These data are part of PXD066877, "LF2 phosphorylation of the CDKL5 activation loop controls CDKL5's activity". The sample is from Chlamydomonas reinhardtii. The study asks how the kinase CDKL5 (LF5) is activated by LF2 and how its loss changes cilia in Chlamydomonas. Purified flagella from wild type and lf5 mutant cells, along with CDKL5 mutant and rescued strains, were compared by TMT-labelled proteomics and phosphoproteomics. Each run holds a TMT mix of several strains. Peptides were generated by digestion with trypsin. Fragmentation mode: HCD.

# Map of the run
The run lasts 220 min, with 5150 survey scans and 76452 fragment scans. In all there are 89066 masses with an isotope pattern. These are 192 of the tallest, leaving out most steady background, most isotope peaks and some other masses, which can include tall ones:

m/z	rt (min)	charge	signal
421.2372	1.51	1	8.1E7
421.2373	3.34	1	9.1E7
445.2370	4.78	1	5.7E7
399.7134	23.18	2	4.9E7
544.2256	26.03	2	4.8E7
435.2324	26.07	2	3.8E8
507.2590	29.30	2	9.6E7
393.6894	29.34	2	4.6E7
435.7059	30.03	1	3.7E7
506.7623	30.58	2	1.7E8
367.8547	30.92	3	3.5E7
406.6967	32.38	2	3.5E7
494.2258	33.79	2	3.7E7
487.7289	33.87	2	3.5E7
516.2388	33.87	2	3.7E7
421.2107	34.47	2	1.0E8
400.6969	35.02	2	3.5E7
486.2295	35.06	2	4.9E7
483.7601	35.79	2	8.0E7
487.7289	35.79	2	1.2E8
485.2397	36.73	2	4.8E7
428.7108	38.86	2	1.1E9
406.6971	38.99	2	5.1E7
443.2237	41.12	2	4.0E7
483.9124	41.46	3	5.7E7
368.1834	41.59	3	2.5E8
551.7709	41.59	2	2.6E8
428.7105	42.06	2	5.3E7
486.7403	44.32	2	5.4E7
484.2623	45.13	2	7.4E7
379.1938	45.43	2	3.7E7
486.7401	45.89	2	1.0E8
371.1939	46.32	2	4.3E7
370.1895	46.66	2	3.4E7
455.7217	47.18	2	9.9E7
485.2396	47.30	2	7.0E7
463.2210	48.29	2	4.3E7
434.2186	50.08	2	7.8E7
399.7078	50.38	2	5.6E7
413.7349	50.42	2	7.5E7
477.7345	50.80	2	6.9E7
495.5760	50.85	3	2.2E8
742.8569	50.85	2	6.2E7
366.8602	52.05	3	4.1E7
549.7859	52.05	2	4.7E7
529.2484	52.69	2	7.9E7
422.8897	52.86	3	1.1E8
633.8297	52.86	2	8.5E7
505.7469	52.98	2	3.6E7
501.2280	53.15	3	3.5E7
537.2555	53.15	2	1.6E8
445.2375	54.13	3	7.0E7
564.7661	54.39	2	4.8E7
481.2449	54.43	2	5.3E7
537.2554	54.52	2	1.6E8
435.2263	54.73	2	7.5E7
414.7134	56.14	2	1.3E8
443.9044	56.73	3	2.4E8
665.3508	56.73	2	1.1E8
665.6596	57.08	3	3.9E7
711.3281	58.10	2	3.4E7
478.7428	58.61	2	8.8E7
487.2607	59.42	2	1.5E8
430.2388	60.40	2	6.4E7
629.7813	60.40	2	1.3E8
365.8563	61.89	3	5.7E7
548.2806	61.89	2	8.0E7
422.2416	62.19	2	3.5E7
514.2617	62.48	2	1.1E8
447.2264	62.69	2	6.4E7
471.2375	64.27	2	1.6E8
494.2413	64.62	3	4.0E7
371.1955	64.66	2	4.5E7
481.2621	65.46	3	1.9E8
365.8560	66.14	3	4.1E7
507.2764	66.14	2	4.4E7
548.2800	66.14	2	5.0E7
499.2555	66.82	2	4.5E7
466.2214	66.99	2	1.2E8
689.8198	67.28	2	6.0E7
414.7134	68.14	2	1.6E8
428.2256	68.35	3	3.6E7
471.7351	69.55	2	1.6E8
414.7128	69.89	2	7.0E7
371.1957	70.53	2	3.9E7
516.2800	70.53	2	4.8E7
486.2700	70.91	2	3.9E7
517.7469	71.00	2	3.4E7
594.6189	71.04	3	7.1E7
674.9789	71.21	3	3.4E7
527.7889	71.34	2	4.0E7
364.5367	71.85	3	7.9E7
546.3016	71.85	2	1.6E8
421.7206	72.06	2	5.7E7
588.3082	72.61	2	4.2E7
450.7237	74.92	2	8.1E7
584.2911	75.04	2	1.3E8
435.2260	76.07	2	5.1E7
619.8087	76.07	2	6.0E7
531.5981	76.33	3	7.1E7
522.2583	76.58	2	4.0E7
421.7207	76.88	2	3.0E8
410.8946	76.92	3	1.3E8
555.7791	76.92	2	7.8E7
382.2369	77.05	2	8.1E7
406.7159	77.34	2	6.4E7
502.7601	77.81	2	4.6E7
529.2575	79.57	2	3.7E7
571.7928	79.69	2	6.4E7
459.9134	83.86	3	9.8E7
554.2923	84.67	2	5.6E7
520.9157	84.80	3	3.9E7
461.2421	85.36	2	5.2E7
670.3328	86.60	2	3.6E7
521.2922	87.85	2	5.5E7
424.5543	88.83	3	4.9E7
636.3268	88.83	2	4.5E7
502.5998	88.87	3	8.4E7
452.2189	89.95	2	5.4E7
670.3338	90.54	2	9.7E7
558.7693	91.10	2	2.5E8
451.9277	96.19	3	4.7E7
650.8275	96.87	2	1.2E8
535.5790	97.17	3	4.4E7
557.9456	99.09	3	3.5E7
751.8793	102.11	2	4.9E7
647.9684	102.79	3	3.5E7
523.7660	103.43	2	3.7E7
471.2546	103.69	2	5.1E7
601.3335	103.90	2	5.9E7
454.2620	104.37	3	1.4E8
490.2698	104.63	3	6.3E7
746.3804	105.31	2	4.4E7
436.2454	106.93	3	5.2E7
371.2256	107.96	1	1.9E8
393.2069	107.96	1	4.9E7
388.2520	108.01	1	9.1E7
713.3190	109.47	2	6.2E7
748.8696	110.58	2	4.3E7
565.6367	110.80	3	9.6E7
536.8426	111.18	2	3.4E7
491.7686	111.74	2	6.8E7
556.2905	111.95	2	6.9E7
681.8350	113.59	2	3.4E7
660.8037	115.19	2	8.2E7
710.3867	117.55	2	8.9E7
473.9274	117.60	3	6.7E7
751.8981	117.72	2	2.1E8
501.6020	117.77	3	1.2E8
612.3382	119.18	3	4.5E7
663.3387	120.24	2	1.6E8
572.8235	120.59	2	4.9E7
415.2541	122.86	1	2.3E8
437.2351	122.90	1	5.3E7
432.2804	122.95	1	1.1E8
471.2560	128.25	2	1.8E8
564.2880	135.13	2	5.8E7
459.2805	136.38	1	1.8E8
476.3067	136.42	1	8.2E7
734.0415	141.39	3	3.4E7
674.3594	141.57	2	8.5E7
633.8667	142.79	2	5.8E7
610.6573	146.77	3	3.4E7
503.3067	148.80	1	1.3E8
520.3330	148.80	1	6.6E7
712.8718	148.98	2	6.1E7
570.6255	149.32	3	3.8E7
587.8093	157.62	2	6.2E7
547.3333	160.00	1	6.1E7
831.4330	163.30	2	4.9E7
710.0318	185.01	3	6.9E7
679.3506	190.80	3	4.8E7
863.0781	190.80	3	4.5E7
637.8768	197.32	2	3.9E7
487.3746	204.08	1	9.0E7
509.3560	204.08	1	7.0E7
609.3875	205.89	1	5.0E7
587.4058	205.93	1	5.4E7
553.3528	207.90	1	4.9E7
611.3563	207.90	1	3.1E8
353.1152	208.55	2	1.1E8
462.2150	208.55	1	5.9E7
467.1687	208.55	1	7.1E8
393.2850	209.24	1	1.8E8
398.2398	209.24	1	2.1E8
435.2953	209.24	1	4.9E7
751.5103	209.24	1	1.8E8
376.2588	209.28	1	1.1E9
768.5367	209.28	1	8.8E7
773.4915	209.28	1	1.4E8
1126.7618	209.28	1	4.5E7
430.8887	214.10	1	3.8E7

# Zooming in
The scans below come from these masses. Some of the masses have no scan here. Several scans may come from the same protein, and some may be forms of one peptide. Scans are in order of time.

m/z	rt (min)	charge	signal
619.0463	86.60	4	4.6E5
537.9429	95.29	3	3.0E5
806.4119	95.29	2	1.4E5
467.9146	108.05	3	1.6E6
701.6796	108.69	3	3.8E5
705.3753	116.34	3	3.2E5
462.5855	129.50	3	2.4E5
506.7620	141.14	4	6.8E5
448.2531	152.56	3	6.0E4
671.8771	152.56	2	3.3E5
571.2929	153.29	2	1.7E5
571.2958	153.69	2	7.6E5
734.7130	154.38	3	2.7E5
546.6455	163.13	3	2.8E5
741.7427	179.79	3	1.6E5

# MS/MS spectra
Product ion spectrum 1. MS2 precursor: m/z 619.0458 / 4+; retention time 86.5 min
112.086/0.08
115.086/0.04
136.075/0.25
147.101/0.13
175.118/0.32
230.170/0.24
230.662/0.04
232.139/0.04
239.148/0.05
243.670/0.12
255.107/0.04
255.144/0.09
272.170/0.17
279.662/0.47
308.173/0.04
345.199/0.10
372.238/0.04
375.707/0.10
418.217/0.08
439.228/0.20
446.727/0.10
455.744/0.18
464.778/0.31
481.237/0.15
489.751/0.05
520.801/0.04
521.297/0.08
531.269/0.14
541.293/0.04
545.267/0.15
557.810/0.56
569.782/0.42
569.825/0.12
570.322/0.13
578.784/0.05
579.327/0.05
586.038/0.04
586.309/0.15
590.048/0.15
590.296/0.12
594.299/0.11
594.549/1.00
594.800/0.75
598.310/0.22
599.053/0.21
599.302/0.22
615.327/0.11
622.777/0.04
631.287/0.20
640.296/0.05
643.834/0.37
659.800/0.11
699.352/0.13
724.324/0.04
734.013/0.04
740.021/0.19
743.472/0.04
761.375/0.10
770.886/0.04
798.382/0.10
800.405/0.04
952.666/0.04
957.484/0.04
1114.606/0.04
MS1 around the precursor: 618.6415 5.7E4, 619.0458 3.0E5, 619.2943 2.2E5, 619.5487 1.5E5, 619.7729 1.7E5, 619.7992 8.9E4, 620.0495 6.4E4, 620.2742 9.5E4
Sequence: (+229.16)-RGDGYGGS(+79.97)QGDGEGQGGK(+229.16)PR
Match probability: 0.99
Fragment ions:
m/z 112.086: imm(R-NH3)
m/z 136.075: imm(Y)
m/z 175.118: y1+
m/z 230.170: intact tag
m/z 255.144: y2-NH3+
m/z 272.170: y2+
m/z 279.662: b3++
m/z 308.173: b4++
m/z 372.238: y5++
m/z 418.217: b6++
m/z 446.727: b7++
m/z 464.778: y7++
m/z 481.237: b8-H3PO4++
m/z 541.293: b3-NH3+
m/z 545.267: b9-H3PO4++
m/z 557.810: y9++
m/z 594.549: precursor-H3PO4++++
m/z 594.800: precursor-H3PO4++++ iso1
m/z 598.310: b4-NH3+
m/z 615.327: y10++
m/z 631.287: b11-H3PO4++
m/z 643.834: y11++
m/z 659.800: b12-H3PO4++
m/z 699.352: y12-NH3++
m/z 724.324: b13-H3PO4++
m/z 743.472: y5+
m/z 761.375: b5-NH3+
m/z 770.886: y14-H3PO4++
m/z 1114.606: y9+

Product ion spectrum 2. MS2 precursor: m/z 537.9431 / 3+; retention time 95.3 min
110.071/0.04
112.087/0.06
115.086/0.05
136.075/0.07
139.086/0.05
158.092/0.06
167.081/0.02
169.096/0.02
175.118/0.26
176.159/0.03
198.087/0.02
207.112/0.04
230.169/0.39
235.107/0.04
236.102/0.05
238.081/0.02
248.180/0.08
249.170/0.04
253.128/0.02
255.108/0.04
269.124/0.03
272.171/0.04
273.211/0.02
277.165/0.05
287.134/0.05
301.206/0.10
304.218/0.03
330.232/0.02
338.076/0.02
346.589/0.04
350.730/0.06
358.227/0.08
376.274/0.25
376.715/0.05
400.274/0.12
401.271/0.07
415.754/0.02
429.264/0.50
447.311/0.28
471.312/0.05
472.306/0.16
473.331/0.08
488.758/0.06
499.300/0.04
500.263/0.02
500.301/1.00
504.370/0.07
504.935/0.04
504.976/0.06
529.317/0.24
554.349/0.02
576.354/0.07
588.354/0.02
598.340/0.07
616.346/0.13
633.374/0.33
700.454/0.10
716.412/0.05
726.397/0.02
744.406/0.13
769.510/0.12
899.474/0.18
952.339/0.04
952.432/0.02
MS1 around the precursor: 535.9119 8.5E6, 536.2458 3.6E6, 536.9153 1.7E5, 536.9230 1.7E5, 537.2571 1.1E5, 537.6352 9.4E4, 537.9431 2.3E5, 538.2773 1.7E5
Sequence: (+229.16)-GAAAPS(+79.97)SQGEAK(+229.16)
Match probability: 0.60
Alternative assignments: (+229.16)-GAAAPSS(+79.97)QGEAK(+229.16) - 0.35
Localization is not certain.
Fragment ions (first sequence):
m/z 169.096: AP internal
m/z 230.169: intact tag
m/z 330.232: a2+
m/z 358.227: b2+
m/z 376.274: y1+
m/z 401.271: a3+
m/z 429.264: b3+
m/z 447.311: y2+
m/z 472.306: a4+
m/z 500.301: b4+
m/z 576.354: y3+
m/z 616.346: y4-NH3+
m/z 633.374: y4+
m/z 744.406: y5-NH3+

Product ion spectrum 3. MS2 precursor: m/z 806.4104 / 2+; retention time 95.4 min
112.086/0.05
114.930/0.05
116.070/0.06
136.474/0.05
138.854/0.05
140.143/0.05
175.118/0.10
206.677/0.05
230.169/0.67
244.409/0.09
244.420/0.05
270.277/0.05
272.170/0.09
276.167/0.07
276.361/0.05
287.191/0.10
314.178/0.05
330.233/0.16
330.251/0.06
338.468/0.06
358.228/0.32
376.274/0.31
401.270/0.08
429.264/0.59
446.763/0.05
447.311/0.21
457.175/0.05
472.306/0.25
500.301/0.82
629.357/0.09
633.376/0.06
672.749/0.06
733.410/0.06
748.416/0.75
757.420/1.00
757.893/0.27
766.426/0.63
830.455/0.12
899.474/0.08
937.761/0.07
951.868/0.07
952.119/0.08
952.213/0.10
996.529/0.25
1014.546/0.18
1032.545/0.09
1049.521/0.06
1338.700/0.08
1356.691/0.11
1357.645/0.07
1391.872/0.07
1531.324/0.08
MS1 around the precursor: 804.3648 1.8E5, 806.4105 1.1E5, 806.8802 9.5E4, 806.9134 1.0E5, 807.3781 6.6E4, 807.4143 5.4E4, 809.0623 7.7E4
Sequence: (+229.16)-GAAAPSS(+79.97)QGEAK(+229.16)
Match probability: 0.85
Alternative assignments: (+229.16)-GAAAPS(+79.97)SQGEAK(+229.16) - 0.15
Localization is not certain.
Fragment ions (first sequence):
m/z 230.169: intact tag
m/z 287.191: b1+
m/z 330.233: a2+
m/z 358.228: b2+
m/z 376.274: y1+
m/z 401.270: a3+
m/z 429.264: b3+
m/z 447.311: y2+
m/z 472.306: a4+
m/z 500.301: b4+
m/z 633.376: y4+
m/z 757.420: precursor-H3PO4++
m/z 830.455: y6-H3PO4+
m/z 1014.546: y8-H3PO4+

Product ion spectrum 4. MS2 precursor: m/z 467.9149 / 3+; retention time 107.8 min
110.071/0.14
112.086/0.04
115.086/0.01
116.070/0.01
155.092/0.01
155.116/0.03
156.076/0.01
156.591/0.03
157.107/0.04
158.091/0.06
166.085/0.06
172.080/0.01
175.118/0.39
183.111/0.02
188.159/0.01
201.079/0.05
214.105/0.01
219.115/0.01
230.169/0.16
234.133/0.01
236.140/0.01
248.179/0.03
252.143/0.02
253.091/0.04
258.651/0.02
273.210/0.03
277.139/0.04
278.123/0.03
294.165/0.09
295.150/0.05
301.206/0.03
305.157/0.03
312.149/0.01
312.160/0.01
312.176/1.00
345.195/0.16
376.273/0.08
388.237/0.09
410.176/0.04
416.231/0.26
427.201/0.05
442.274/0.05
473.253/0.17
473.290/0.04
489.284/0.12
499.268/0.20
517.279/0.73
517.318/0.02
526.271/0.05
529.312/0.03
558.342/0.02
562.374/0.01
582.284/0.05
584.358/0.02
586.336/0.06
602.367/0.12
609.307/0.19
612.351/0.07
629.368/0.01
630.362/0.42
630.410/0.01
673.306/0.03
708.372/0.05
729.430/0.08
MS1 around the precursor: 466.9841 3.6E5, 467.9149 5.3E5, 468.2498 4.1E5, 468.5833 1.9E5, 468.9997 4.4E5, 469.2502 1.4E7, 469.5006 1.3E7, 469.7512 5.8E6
Sequence: (+229.16)-DATLVM(+15.99)VDHR
Match probability: 0.99
Fragment ions:
m/z 110.071: imm(H)
m/z 112.086: imm(R-NH3)
m/z 156.591: y2++
m/z 157.107: y1-H2O+
m/z 158.091: y1-NH3+
m/z 175.118: y1+
m/z 214.105: y3++
m/z 230.169: intact tag
m/z 253.091: DH internal
m/z 294.165: y2-H2O+
m/z 295.150: y2-NH3+
m/z 312.176: y2+
m/z 345.195: b1+
m/z 388.237: a2+
m/z 410.176: y3-NH3+
m/z 416.231: b2+
m/z 427.201: y3+
m/z 489.284: a3+
m/z 499.268: b3-H2O+
m/z 517.279: b3+
m/z 526.271: y4+
m/z 602.367: a4+
m/z 609.307: y5-CH4SO+
m/z 612.351: b4-H2O+
m/z 630.362: b4+
m/z 673.306: y5+
m/z 708.372: y6-CH4SO+
m/z 729.430: b5+

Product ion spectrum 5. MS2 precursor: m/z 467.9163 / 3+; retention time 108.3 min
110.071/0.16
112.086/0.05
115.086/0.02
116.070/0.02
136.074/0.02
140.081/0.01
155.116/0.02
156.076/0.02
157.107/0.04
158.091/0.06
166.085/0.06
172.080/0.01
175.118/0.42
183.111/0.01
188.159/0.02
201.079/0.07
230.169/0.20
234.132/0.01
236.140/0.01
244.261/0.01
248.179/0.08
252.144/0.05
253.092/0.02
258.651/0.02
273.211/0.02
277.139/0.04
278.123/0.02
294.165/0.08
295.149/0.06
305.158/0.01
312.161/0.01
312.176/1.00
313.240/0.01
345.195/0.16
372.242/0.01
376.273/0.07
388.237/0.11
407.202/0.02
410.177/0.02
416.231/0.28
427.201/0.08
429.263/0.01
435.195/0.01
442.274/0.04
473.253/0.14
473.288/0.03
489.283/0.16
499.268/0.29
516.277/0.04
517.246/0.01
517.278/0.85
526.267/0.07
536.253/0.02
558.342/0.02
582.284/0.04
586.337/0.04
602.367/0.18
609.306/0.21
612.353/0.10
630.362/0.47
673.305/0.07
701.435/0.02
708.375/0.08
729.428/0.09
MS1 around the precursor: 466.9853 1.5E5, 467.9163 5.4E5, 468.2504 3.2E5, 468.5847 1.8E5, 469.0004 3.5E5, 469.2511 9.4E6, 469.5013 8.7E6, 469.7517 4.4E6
Same precursor as scan 4. Recurring here: scan 4's b3+, b4+, b5+, y1+, y2+, y3+, y4+ and y5+.
Sequence: (+229.16)-DATLVM(+15.99)VDHR
Match probability: 0.99
Fragment ions:
m/z 110.071: imm(H)
m/z 112.086: imm(R-NH3)
m/z 157.107: y1-H2O+
m/z 158.091: y1-NH3+
m/z 175.118: y1+
m/z 230.169: intact tag
m/z 253.092: DH internal
m/z 294.165: y2-H2O+
m/z 295.149: y2-NH3+
m/z 312.176: y2+
m/z 345.195: b1+
m/z 388.237: a2+
m/z 410.177: y3-NH3+
m/z 416.231: b2+
m/z 427.201: y3+
m/z 489.283: a3+
m/z 499.268: b3-H2O+
m/z 517.278: b3+
m/z 526.267: y4+
m/z 602.367: a4+
m/z 609.306: y5-CH4SO+
m/z 612.353: b4-H2O+
m/z 630.362: b4+
m/z 673.305: y5+
m/z 701.435: a5+
m/z 708.375: y6-CH4SO+
m/z 729.428: b5+

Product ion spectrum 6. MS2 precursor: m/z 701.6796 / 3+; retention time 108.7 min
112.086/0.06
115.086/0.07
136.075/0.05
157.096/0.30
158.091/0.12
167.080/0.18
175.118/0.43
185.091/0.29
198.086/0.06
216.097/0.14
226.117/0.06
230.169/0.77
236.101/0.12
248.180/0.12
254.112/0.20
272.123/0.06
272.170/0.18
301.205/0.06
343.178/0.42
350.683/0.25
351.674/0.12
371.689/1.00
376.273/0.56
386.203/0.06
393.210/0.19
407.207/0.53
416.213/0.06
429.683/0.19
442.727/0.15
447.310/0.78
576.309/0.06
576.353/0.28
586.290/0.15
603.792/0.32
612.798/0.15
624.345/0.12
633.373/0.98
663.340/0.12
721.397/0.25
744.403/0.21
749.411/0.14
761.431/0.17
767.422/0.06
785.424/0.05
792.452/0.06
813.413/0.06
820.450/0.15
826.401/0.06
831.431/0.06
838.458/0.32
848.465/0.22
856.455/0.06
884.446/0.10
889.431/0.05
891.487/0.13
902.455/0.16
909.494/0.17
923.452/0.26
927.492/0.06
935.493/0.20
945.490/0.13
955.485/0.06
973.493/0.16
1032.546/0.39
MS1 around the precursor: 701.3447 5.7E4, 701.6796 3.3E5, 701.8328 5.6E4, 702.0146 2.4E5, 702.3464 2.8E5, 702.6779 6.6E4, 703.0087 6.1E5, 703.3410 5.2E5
Against scan 3, this peptide measures about 491.21 Da heavier. Recurring here: scan 3's y1+, y2+ and y4+.
Sequence: (+42.01)-SS(+79.97)M(+15.99)K(+229.16)GAAAPSSQGEAK(+229.16)
Match probability: 0.55
Alternative assignments: (+42.01)-S(+79.97)SM(+15.99)K(+229.16)GAAAPSSQGEAK(+229.16) - 0.45
Localization is not certain.
Fragment ions (first sequence):
m/z 230.169: intact tag
m/z 254.112: PSS-H2O internal
m/z 272.123: PSS internal
m/z 376.273: y1+
m/z 416.213: b6-H3PO4++
m/z 429.683: b5++
m/z 447.310: y2+
m/z 576.353: y3+
m/z 633.373: y4+
m/z 744.403: y5-NH3+
m/z 761.431: y5+
m/z 848.465: y6+
m/z 902.455: b7-H3PO4+
m/z 935.493: y7+
m/z 973.493: b8-H3PO4+
m/z 1032.546: y8+

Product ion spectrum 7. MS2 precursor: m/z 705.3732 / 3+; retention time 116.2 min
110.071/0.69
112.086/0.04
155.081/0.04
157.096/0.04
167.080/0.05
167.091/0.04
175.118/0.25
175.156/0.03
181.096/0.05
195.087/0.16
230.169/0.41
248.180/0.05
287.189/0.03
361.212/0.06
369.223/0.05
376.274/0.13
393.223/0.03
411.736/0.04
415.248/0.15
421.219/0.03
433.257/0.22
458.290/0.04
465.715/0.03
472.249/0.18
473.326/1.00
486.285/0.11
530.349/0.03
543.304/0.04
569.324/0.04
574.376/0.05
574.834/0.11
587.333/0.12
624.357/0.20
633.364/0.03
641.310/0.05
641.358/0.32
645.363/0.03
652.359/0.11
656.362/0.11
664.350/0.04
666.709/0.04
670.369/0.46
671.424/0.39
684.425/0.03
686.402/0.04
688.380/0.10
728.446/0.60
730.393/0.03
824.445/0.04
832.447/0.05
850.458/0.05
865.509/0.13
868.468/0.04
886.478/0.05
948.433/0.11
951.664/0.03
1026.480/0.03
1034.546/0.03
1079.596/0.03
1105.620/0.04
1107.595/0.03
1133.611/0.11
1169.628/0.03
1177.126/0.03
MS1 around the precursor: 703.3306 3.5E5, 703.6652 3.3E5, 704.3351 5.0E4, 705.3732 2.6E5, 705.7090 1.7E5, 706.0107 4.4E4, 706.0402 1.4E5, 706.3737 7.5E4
Sequence: (+229.16)-GQATTPT(+79.97)PSVHGPTPK(+229.16)
Match probability: 0.75
Alternative assignments: (+229.16)-GQATTPTPS(+79.97)VHGPTPK(+229.16) - 0.15; (+229.16)-GQATT(+79.97)PTPSVHGPTPK(+229.16) - 0.05
Localization is not certain.
Fragment ions (first sequence):
m/z 110.071: imm(H)
m/z 155.081: GP internal
m/z 167.091: HG-CO internal
m/z 195.087: HG internal
m/z 230.169: intact tag
m/z 287.189: b1+
m/z 376.274: y1+
m/z 415.248: b2+
m/z 421.219: PSVH internal
m/z 433.257: y6++
m/z 458.290: a3+
m/z 473.326: y2+
m/z 486.285: b3+
m/z 569.324: b4-H2O+
m/z 574.376: y3+
m/z 574.834: y9++
m/z 587.333: b4+
m/z 670.369: b5-H2O+
m/z 671.424: y4+
m/z 688.380: b5+
m/z 728.446: y5+
m/z 865.509: y6+
m/z 868.468: b7-H3PO4+
m/z 948.433: b7-H2O+

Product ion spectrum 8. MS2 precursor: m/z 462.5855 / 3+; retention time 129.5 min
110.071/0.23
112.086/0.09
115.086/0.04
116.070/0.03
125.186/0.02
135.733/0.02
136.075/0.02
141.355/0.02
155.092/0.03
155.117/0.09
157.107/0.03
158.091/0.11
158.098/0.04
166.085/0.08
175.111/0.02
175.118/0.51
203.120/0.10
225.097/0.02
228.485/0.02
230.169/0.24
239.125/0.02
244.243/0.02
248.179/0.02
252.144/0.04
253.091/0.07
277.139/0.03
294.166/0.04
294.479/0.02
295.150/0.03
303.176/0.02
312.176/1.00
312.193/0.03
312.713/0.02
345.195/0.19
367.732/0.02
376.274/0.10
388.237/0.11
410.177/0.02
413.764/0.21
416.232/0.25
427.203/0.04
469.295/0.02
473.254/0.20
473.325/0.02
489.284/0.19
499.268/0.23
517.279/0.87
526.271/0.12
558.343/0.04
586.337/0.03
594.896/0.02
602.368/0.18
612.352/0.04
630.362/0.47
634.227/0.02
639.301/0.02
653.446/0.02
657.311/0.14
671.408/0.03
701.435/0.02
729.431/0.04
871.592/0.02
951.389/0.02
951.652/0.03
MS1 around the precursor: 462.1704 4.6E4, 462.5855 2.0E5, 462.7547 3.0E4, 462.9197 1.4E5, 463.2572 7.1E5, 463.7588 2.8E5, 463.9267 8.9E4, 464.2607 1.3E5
Against scan 4, this peptide measures about 15.99 Da lighter. Recurring here: scan 4's b2+, b3+, b4+, b5+, y1+, y2+, y3+ and y4+. Moved by the same mass: that scan's y5+ to 657.311.
Sequence: (+229.16)-DATLVMVDHR
Match probability: 0.99
Fragment ions:
m/z 110.071: imm(H)
m/z 112.086: imm(R-NH3)
m/z 157.107: y1-H2O+
m/z 158.091: y1-NH3+
m/z 175.118: y1+
m/z 225.097: DH-CO internal
m/z 230.169: intact tag
m/z 253.091: DH internal
m/z 294.166: y2-H2O+
m/z 295.150: y2-NH3+
m/z 312.176: y2+
m/z 345.195: b1+
m/z 388.237: a2+
m/z 410.177: y3-NH3+
m/z 416.232: b2+
m/z 427.203: y3+
m/z 489.284: a3+
m/z 499.268: b3-H2O+
m/z 517.279: b3+
m/z 526.271: y4+
m/z 602.368: a4+
m/z 612.352: b4-H2O+
m/z 630.362: b4+
m/z 639.301: y5-H2O+
m/z 657.311: y5+
m/z 701.435: a5+
m/z 729.431: b5+

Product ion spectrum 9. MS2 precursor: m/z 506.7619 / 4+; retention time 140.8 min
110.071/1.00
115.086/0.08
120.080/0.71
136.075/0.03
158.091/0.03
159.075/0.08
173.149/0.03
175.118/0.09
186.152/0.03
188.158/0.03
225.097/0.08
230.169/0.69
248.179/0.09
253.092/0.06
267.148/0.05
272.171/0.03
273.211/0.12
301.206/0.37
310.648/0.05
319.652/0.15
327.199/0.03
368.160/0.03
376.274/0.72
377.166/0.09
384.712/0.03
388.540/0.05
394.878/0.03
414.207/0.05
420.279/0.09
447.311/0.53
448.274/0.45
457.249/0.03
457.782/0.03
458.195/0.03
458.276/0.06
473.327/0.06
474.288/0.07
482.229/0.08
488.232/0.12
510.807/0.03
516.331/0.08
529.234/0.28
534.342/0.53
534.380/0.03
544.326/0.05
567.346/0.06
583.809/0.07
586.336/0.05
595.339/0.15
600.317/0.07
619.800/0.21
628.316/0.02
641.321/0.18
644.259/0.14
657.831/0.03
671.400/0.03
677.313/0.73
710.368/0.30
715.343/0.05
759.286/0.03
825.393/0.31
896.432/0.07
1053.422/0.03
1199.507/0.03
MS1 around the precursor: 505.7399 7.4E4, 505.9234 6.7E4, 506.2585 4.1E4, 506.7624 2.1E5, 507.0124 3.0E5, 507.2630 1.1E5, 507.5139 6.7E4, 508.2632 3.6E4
Sequence: (+229.16)-AFFDDAARDDHSAK(+229.16)
Match probability: 0.99
Fragment ions:
m/z 110.071: imm(H)
m/z 120.080: imm(F)
m/z 159.075: SA internal
m/z 225.097: HS internal
m/z 230.169: intact tag
m/z 253.092: DH internal
m/z 273.211: a1+
m/z 301.206: b1+
m/z 327.199: y4-H2O++
m/z 376.274: y1+
m/z 384.712: y5-H2O++
m/z 414.207: DAAR internal
m/z 420.279: a2+
m/z 447.311: y2+
m/z 448.274: b2+
m/z 458.195: ARDD internal
m/z 516.331: y3-H2O+
m/z 534.342: y3+
m/z 567.346: a3+
m/z 595.339: b3+
m/z 600.317: y9++
m/z 619.800: b9++
m/z 657.831: y10++
m/z 671.400: y4+
m/z 677.313: b10++
m/z 710.368: b4+
m/z 715.343: y11++
m/z 825.393: b5+
m/z 896.432: b6+

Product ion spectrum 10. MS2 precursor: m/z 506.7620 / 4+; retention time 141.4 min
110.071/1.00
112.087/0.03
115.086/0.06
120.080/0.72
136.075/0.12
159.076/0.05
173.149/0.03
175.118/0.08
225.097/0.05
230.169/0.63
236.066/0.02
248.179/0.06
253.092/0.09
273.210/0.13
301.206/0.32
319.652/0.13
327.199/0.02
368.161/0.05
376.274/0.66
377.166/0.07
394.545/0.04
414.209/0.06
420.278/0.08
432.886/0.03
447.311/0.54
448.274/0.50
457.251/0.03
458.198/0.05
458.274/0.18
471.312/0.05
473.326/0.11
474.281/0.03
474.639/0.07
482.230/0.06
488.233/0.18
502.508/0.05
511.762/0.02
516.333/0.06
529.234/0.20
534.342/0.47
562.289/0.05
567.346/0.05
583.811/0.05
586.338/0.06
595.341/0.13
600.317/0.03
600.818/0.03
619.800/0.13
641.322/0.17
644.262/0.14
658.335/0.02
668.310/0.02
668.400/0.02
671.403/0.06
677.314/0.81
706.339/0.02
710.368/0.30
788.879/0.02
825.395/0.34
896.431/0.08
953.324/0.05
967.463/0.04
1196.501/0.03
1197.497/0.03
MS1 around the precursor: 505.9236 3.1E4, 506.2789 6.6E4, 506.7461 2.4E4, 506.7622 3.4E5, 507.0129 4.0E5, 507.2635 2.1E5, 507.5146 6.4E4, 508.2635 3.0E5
The same precursor as scan 9. Recurring here: scan 9's b6+, b9++, b10++, y1+, y2+, y3+, y4+ and y9++.
Sequence: (+229.16)-AFFDDAARDDHSAK(+229.16)
Match probability: 0.99
Fragment ions:
m/z 110.071: imm(H)
m/z 112.087: imm(R-NH3)
m/z 120.080: imm(F)
m/z 159.076: SA internal
m/z 225.097: HS internal
m/z 230.169: intact tag
m/z 253.092: DH internal
m/z 273.210: a1+
m/z 301.206: b1+
m/z 327.199: y4-H2O++
m/z 376.274: y1+
m/z 414.209: DAAR internal
m/z 420.278: a2+
m/z 447.311: y2+
m/z 448.274: b2+
m/z 458.198: ARDD internal
m/z 516.333: y3-H2O+
m/z 534.342: y3+
m/z 562.289: b8++
m/z 567.346: a3+
m/z 595.341: b3+
m/z 600.317: y9++
m/z 600.818: y9++ iso1
m/z 619.800: b9++
m/z 668.310: b10-H2O++
m/z 671.403: y4+
m/z 677.314: b10++
m/z 706.339: y11-H2O++
m/z 710.368: b4+
m/z 788.879: y12++
m/z 825.395: b5+
m/z 896.431: b6+
m/z 967.463: b7+

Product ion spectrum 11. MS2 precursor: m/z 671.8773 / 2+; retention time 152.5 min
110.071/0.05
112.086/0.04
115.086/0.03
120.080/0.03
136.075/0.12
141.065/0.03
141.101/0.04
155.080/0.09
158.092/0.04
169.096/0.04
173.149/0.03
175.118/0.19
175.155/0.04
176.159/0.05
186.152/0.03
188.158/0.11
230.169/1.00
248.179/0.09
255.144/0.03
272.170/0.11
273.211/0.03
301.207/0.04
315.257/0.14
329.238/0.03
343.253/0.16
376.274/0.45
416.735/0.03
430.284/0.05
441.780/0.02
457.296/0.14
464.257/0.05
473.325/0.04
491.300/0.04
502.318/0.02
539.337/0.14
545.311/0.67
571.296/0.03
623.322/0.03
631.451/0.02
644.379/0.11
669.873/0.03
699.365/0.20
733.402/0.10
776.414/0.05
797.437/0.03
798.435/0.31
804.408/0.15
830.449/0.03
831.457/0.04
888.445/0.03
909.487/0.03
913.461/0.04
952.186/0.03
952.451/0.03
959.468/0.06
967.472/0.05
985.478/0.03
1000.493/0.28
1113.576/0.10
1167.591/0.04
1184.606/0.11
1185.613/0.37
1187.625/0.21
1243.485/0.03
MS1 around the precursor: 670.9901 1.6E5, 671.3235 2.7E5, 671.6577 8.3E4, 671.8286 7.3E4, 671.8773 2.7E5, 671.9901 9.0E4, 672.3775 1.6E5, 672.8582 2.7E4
Sequence: (+229.16)-LSDVC(+57.02)YK(+229.16)
Match probability: 0.99
Fragment ions:
m/z 136.075: imm(Y)
m/z 230.169: intact tag
m/z 315.257: a1+
m/z 343.253: b1+
m/z 376.274: y1+
m/z 430.284: b2+
m/z 539.337: y2+
m/z 545.311: b3+
m/z 644.379: b4+
m/z 699.365: y3+
m/z 776.414: a5+
m/z 798.435: y4+
m/z 804.408: b5+
m/z 913.461: y5+
m/z 967.472: b6+
m/z 1000.493: y6+

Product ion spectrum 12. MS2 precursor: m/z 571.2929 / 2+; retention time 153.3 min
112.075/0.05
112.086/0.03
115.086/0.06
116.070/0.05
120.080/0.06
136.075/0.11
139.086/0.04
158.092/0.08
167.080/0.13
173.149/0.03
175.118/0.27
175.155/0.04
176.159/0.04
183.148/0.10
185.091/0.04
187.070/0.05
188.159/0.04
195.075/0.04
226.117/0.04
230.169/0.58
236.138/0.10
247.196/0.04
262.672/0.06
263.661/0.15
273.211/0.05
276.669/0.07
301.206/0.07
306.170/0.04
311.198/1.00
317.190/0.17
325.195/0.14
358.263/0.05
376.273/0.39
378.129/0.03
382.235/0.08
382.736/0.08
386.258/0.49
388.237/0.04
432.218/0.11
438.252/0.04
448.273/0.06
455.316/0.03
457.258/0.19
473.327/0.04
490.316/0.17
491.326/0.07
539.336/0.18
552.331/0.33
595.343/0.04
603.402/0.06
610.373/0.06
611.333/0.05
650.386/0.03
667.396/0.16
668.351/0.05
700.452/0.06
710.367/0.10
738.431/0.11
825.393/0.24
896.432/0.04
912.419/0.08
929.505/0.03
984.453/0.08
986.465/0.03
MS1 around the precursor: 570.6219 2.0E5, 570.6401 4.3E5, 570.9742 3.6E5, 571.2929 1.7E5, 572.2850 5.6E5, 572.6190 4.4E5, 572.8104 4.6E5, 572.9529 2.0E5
Relative to scan 9, the neutral mass is about 882.45 Da lighter. Recurring here: scan 9's b1+, b2+, b3+, b4+, b5+ and b6+.
Sequence: (+229.16)-AFFDDAAR
Match probability: 0.90
Fragment ions:
m/z 112.086: imm(R-NH3)
m/z 120.080: imm(F)
m/z 158.092: y1-NH3+
m/z 175.118: y1+
m/z 230.169: intact tag
m/z 273.211: a1+
m/z 301.206: b1+
m/z 317.190: y3+
m/z 432.218: y4+
m/z 448.273: b2+
m/z 595.343: b3+
m/z 710.367: b4+
m/z 825.393: b5+
m/z 896.432: b6+

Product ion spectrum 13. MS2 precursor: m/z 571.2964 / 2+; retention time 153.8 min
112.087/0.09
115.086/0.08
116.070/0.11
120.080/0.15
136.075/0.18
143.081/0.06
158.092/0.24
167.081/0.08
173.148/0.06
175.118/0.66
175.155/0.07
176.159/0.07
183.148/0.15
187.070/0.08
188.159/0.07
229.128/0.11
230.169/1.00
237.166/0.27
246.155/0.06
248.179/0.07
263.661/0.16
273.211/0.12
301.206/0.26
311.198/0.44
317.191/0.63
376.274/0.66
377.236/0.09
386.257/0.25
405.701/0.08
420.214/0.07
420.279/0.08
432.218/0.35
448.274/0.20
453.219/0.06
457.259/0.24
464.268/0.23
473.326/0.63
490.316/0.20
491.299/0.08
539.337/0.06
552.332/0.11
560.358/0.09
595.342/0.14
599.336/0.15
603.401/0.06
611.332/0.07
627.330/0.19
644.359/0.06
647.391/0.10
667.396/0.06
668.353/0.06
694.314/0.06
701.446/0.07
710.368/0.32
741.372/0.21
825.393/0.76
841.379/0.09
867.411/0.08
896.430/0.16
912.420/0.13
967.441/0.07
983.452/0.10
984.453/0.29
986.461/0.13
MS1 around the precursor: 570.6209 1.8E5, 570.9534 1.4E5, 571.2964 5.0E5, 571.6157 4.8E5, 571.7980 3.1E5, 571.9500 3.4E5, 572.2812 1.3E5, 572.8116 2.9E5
Same precursor as scan 12. The peaks in common include that scan's b2+, b3+, b4+, b5+, b6+, y1+, y3+ and y4+.
Sequence: (+229.16)-AFFDDAAR
Match probability: 0.99
Fragment ions:
m/z 112.087: imm(R-NH3)
m/z 120.080: imm(F)
m/z 158.092: y1-NH3+
m/z 175.118: y1+
m/z 229.128: y2-NH3+
m/z 230.169: intact tag
m/z 246.155: y2+
m/z 273.211: a1+
m/z 301.206: b1+
m/z 317.191: y3+
m/z 420.279: a2+
m/z 432.218: y4+
m/z 448.274: b2+
m/z 595.342: b3+
m/z 694.314: y6+
m/z 710.368: b4+
m/z 825.393: b5+
m/z 841.379: y7+
m/z 896.430: b6+

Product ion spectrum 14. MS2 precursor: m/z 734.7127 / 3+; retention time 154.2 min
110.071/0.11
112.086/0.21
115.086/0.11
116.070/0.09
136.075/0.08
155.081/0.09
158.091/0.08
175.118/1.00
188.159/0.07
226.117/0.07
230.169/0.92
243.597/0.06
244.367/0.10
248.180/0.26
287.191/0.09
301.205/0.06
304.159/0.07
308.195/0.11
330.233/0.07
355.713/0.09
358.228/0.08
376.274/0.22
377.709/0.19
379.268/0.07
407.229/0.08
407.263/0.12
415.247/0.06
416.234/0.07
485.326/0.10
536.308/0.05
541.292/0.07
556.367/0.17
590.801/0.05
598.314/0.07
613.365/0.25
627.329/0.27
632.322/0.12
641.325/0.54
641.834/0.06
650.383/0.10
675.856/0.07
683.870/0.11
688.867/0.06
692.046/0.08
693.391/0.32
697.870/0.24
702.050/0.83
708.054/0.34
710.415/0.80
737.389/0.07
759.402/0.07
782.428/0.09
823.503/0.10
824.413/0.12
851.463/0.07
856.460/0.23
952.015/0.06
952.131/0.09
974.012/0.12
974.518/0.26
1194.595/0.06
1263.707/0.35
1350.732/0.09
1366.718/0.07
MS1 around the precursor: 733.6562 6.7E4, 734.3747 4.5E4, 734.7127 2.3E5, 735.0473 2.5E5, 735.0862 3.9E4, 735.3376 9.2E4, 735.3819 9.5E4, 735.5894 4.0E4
Sequence: (+229.16)-GAGGS(+79.97)GRSPGANTLPPLVER
Match probability: 0.98
Fragment ions:
m/z 112.086: imm(R-NH3)
m/z 155.081: PG internal
m/z 158.091: y1-NH3+
m/z 175.118: y1+
m/z 226.117: PGA internal
m/z 230.169: intact tag
m/z 287.191: b1+
m/z 304.159: y2+
m/z 308.195: LPP internal
m/z 330.233: a2+
m/z 355.713: y6++
m/z 358.228: b2+
m/z 377.709: b7-H3PO4++
m/z 407.263: PPLV internal
m/z 415.247: b3+
m/z 536.308: PPLVE internal
m/z 541.292: b5-H3PO4+
m/z 590.801: b12-H3PO4++
m/z 598.314: b6-H3PO4+
m/z 613.365: y5+
m/z 641.325: b13-H3PO4++
m/z 693.391: y6-NH3+
m/z 697.870: b14-H3PO4++
m/z 702.050: precursor-H3PO4+++
m/z 710.415: y6+
m/z 782.428: y15++
m/z 823.503: y7+
m/z 851.463: b17-H3PO4++
m/z 1263.707: y12+
m/z 1350.732: y13+

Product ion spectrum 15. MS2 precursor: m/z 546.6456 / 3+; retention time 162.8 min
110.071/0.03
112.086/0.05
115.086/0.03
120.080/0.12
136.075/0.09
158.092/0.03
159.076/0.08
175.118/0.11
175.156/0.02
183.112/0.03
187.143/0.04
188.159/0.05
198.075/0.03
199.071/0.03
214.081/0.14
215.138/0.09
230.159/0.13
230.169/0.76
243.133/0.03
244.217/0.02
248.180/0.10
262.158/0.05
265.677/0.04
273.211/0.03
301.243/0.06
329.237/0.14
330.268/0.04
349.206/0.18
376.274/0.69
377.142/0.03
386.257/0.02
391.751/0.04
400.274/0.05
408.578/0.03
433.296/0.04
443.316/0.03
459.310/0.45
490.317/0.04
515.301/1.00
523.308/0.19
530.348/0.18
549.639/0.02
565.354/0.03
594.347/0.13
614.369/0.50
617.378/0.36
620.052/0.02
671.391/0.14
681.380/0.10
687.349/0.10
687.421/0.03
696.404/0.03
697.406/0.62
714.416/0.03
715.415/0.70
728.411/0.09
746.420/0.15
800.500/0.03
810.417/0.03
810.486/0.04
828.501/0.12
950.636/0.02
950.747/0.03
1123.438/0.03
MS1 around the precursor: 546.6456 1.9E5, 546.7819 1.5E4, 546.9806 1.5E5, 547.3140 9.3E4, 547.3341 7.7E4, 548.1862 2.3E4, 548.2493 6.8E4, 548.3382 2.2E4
Sequence: (+229.16)-VADVTLESAM(+15.99)K(+229.16)
Match probability: 0.99
Fragment ions:
m/z 159.076: SA internal
m/z 187.143: TL-CO internal
m/z 215.138: TL internal
m/z 230.159: y2-CH4SO++
m/z 230.169: intact tag
m/z 243.133: LE internal
m/z 262.158: y2++
m/z 301.243: a1+
m/z 329.237: b1+
m/z 376.274: y1+
m/z 400.274: b2+
m/z 459.310: y2-CH4SO+
m/z 515.301: b3+
m/z 523.308: y2+
m/z 530.348: y3-CH4SO+
m/z 594.347: y3+
m/z 614.369: b4+
m/z 617.378: y4-CH4SO+
m/z 681.380: y4+
m/z 687.421: a5+
m/z 697.406: b5-H2O+
m/z 715.415: b5+
m/z 746.420: y5-CH4SO+
m/z 800.500: a6+
m/z 810.417: y5+
m/z 810.486: b6-H2O+
m/z 828.501: b6+

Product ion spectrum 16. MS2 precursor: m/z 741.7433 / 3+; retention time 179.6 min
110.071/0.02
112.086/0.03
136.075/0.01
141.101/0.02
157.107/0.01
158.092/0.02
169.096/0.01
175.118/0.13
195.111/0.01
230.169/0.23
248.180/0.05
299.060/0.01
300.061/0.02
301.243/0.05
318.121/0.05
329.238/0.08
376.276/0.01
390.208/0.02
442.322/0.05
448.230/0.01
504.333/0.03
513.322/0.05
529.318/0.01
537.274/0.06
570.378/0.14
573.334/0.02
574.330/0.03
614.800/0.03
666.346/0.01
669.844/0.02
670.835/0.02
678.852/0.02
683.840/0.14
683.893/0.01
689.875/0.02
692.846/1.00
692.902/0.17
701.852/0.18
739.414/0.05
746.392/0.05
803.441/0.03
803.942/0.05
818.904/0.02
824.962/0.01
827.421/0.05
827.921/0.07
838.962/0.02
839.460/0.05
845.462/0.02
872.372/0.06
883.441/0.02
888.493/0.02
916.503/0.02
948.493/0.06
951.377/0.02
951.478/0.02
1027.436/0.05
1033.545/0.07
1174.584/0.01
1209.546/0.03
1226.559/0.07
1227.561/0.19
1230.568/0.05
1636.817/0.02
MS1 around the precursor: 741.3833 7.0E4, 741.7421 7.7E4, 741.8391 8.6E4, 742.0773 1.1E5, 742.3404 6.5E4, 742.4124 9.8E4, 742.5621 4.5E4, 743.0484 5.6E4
Sequence: (+229.16)-VLQPPEREEAVQAVIC(+57.02)R
Match probability: 0.99
Fragment ions:
m/z 112.086: imm(R-NH3)
m/z 157.107: y1-H2O+
m/z 158.092: y1-NH3+
m/z 175.118: y1+
m/z 230.169: intact tag
m/z 301.243: a1+
m/z 318.121: y2-NH3+
m/z 329.238: b1+
m/z 442.322: b2+
m/z 448.230: y3+
m/z 570.378: b3+
m/z 689.875: b10++
m/z 739.414: b11++
m/z 746.392: y6+
m/z 803.441: b12++
m/z 818.904: y14-NH3++
m/z 827.421: y14++
m/z 827.921: y14++ iso1
m/z 838.962: b13++
m/z 845.462: y7+
m/z 888.493: b14++
m/z 916.503: y8+
m/z 1174.584: y10+
m/z 1636.817: y14-NH3+

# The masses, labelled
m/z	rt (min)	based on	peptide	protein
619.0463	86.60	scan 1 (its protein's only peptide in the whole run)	(+229.16)-RGDGYGGS(+79.97)QGDGEGQGGK(+229.16)PR	Uncharacterized protein (A8JIB8) (rests on one peptide)
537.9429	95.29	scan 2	(+229.16)-GAAAPS(+79.97)SQGEAK(+229.16) (site uncertain)	Uncharacterized protein (A0A2K3DBR2)
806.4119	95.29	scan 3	(+229.16)-GAAAPSS(+79.97)QGEAK(+229.16) (site uncertain)	Uncharacterized protein (A0A2K3DBR2)
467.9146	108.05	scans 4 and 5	(+229.16)-DATLVM(+15.99)VDHR	Uncharacterized protein (A8JDK1)
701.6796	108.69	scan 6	(+42.01)-SS(+79.97)M(+15.99)K(+229.16)GAAAPSSQGEAK(+229.16) (site uncertain)	Uncharacterized protein (A0A2K3DBR2)
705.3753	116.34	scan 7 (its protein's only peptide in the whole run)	(+229.16)-GQATTPT(+79.97)PSVHGPTPK(+229.16) (site uncertain)	Rieske domain-containing protein (A0A2K3DU59) (rests on one peptide)
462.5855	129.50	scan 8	(+229.16)-DATLVMVDHR	Uncharacterized protein (A8JDK1)
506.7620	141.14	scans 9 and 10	(+229.16)-AFFDDAARDDHSAK(+229.16)	Uncharacterized protein (A8JDK1)
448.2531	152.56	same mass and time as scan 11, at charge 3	(+229.16)-LSDVC(+57.02)YK(+229.16)	Uncharacterized protein (A8JDK1)
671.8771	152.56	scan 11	(+229.16)-LSDVC(+57.02)YK(+229.16)	Uncharacterized protein (A8JDK1)
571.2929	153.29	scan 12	(+229.16)-AFFDDAAR	Uncharacterized protein (A8JDK1)
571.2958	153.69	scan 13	(+229.16)-AFFDDAAR	Uncharacterized protein (A8JDK1)
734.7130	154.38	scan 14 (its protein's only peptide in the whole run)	(+229.16)-GAGGS(+79.97)GRSPGANTLPPLVER	TIR domain-containing protein (A0A2K3E6V3) (rests on one peptide)
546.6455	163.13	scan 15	(+229.16)-VADVTLESAM(+15.99)K(+229.16)	Uncharacterized protein (A8JDK1)
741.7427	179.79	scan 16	(+229.16)-VLQPPEREEAVQAVIC(+57.02)R	Uncharacterized protein (A8JDK1)

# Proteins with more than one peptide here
- Scans 2, 3 and 6: 2 peptides of Uncharacterized protein (CHLRE_10g458700v5, A0A2K3DBR2). These scans cover residues 2-17 of its 220 residues.
- Scans 4, 5, 8, 9, 10, 11, 12, 13, 15 and 16: 6 peptides of Uncharacterized protein (CHLRE_02g142126v5, A8JDK1). These scans cover residues 2-12, 75-84, 126-149 and 156-169 of its 230 residues.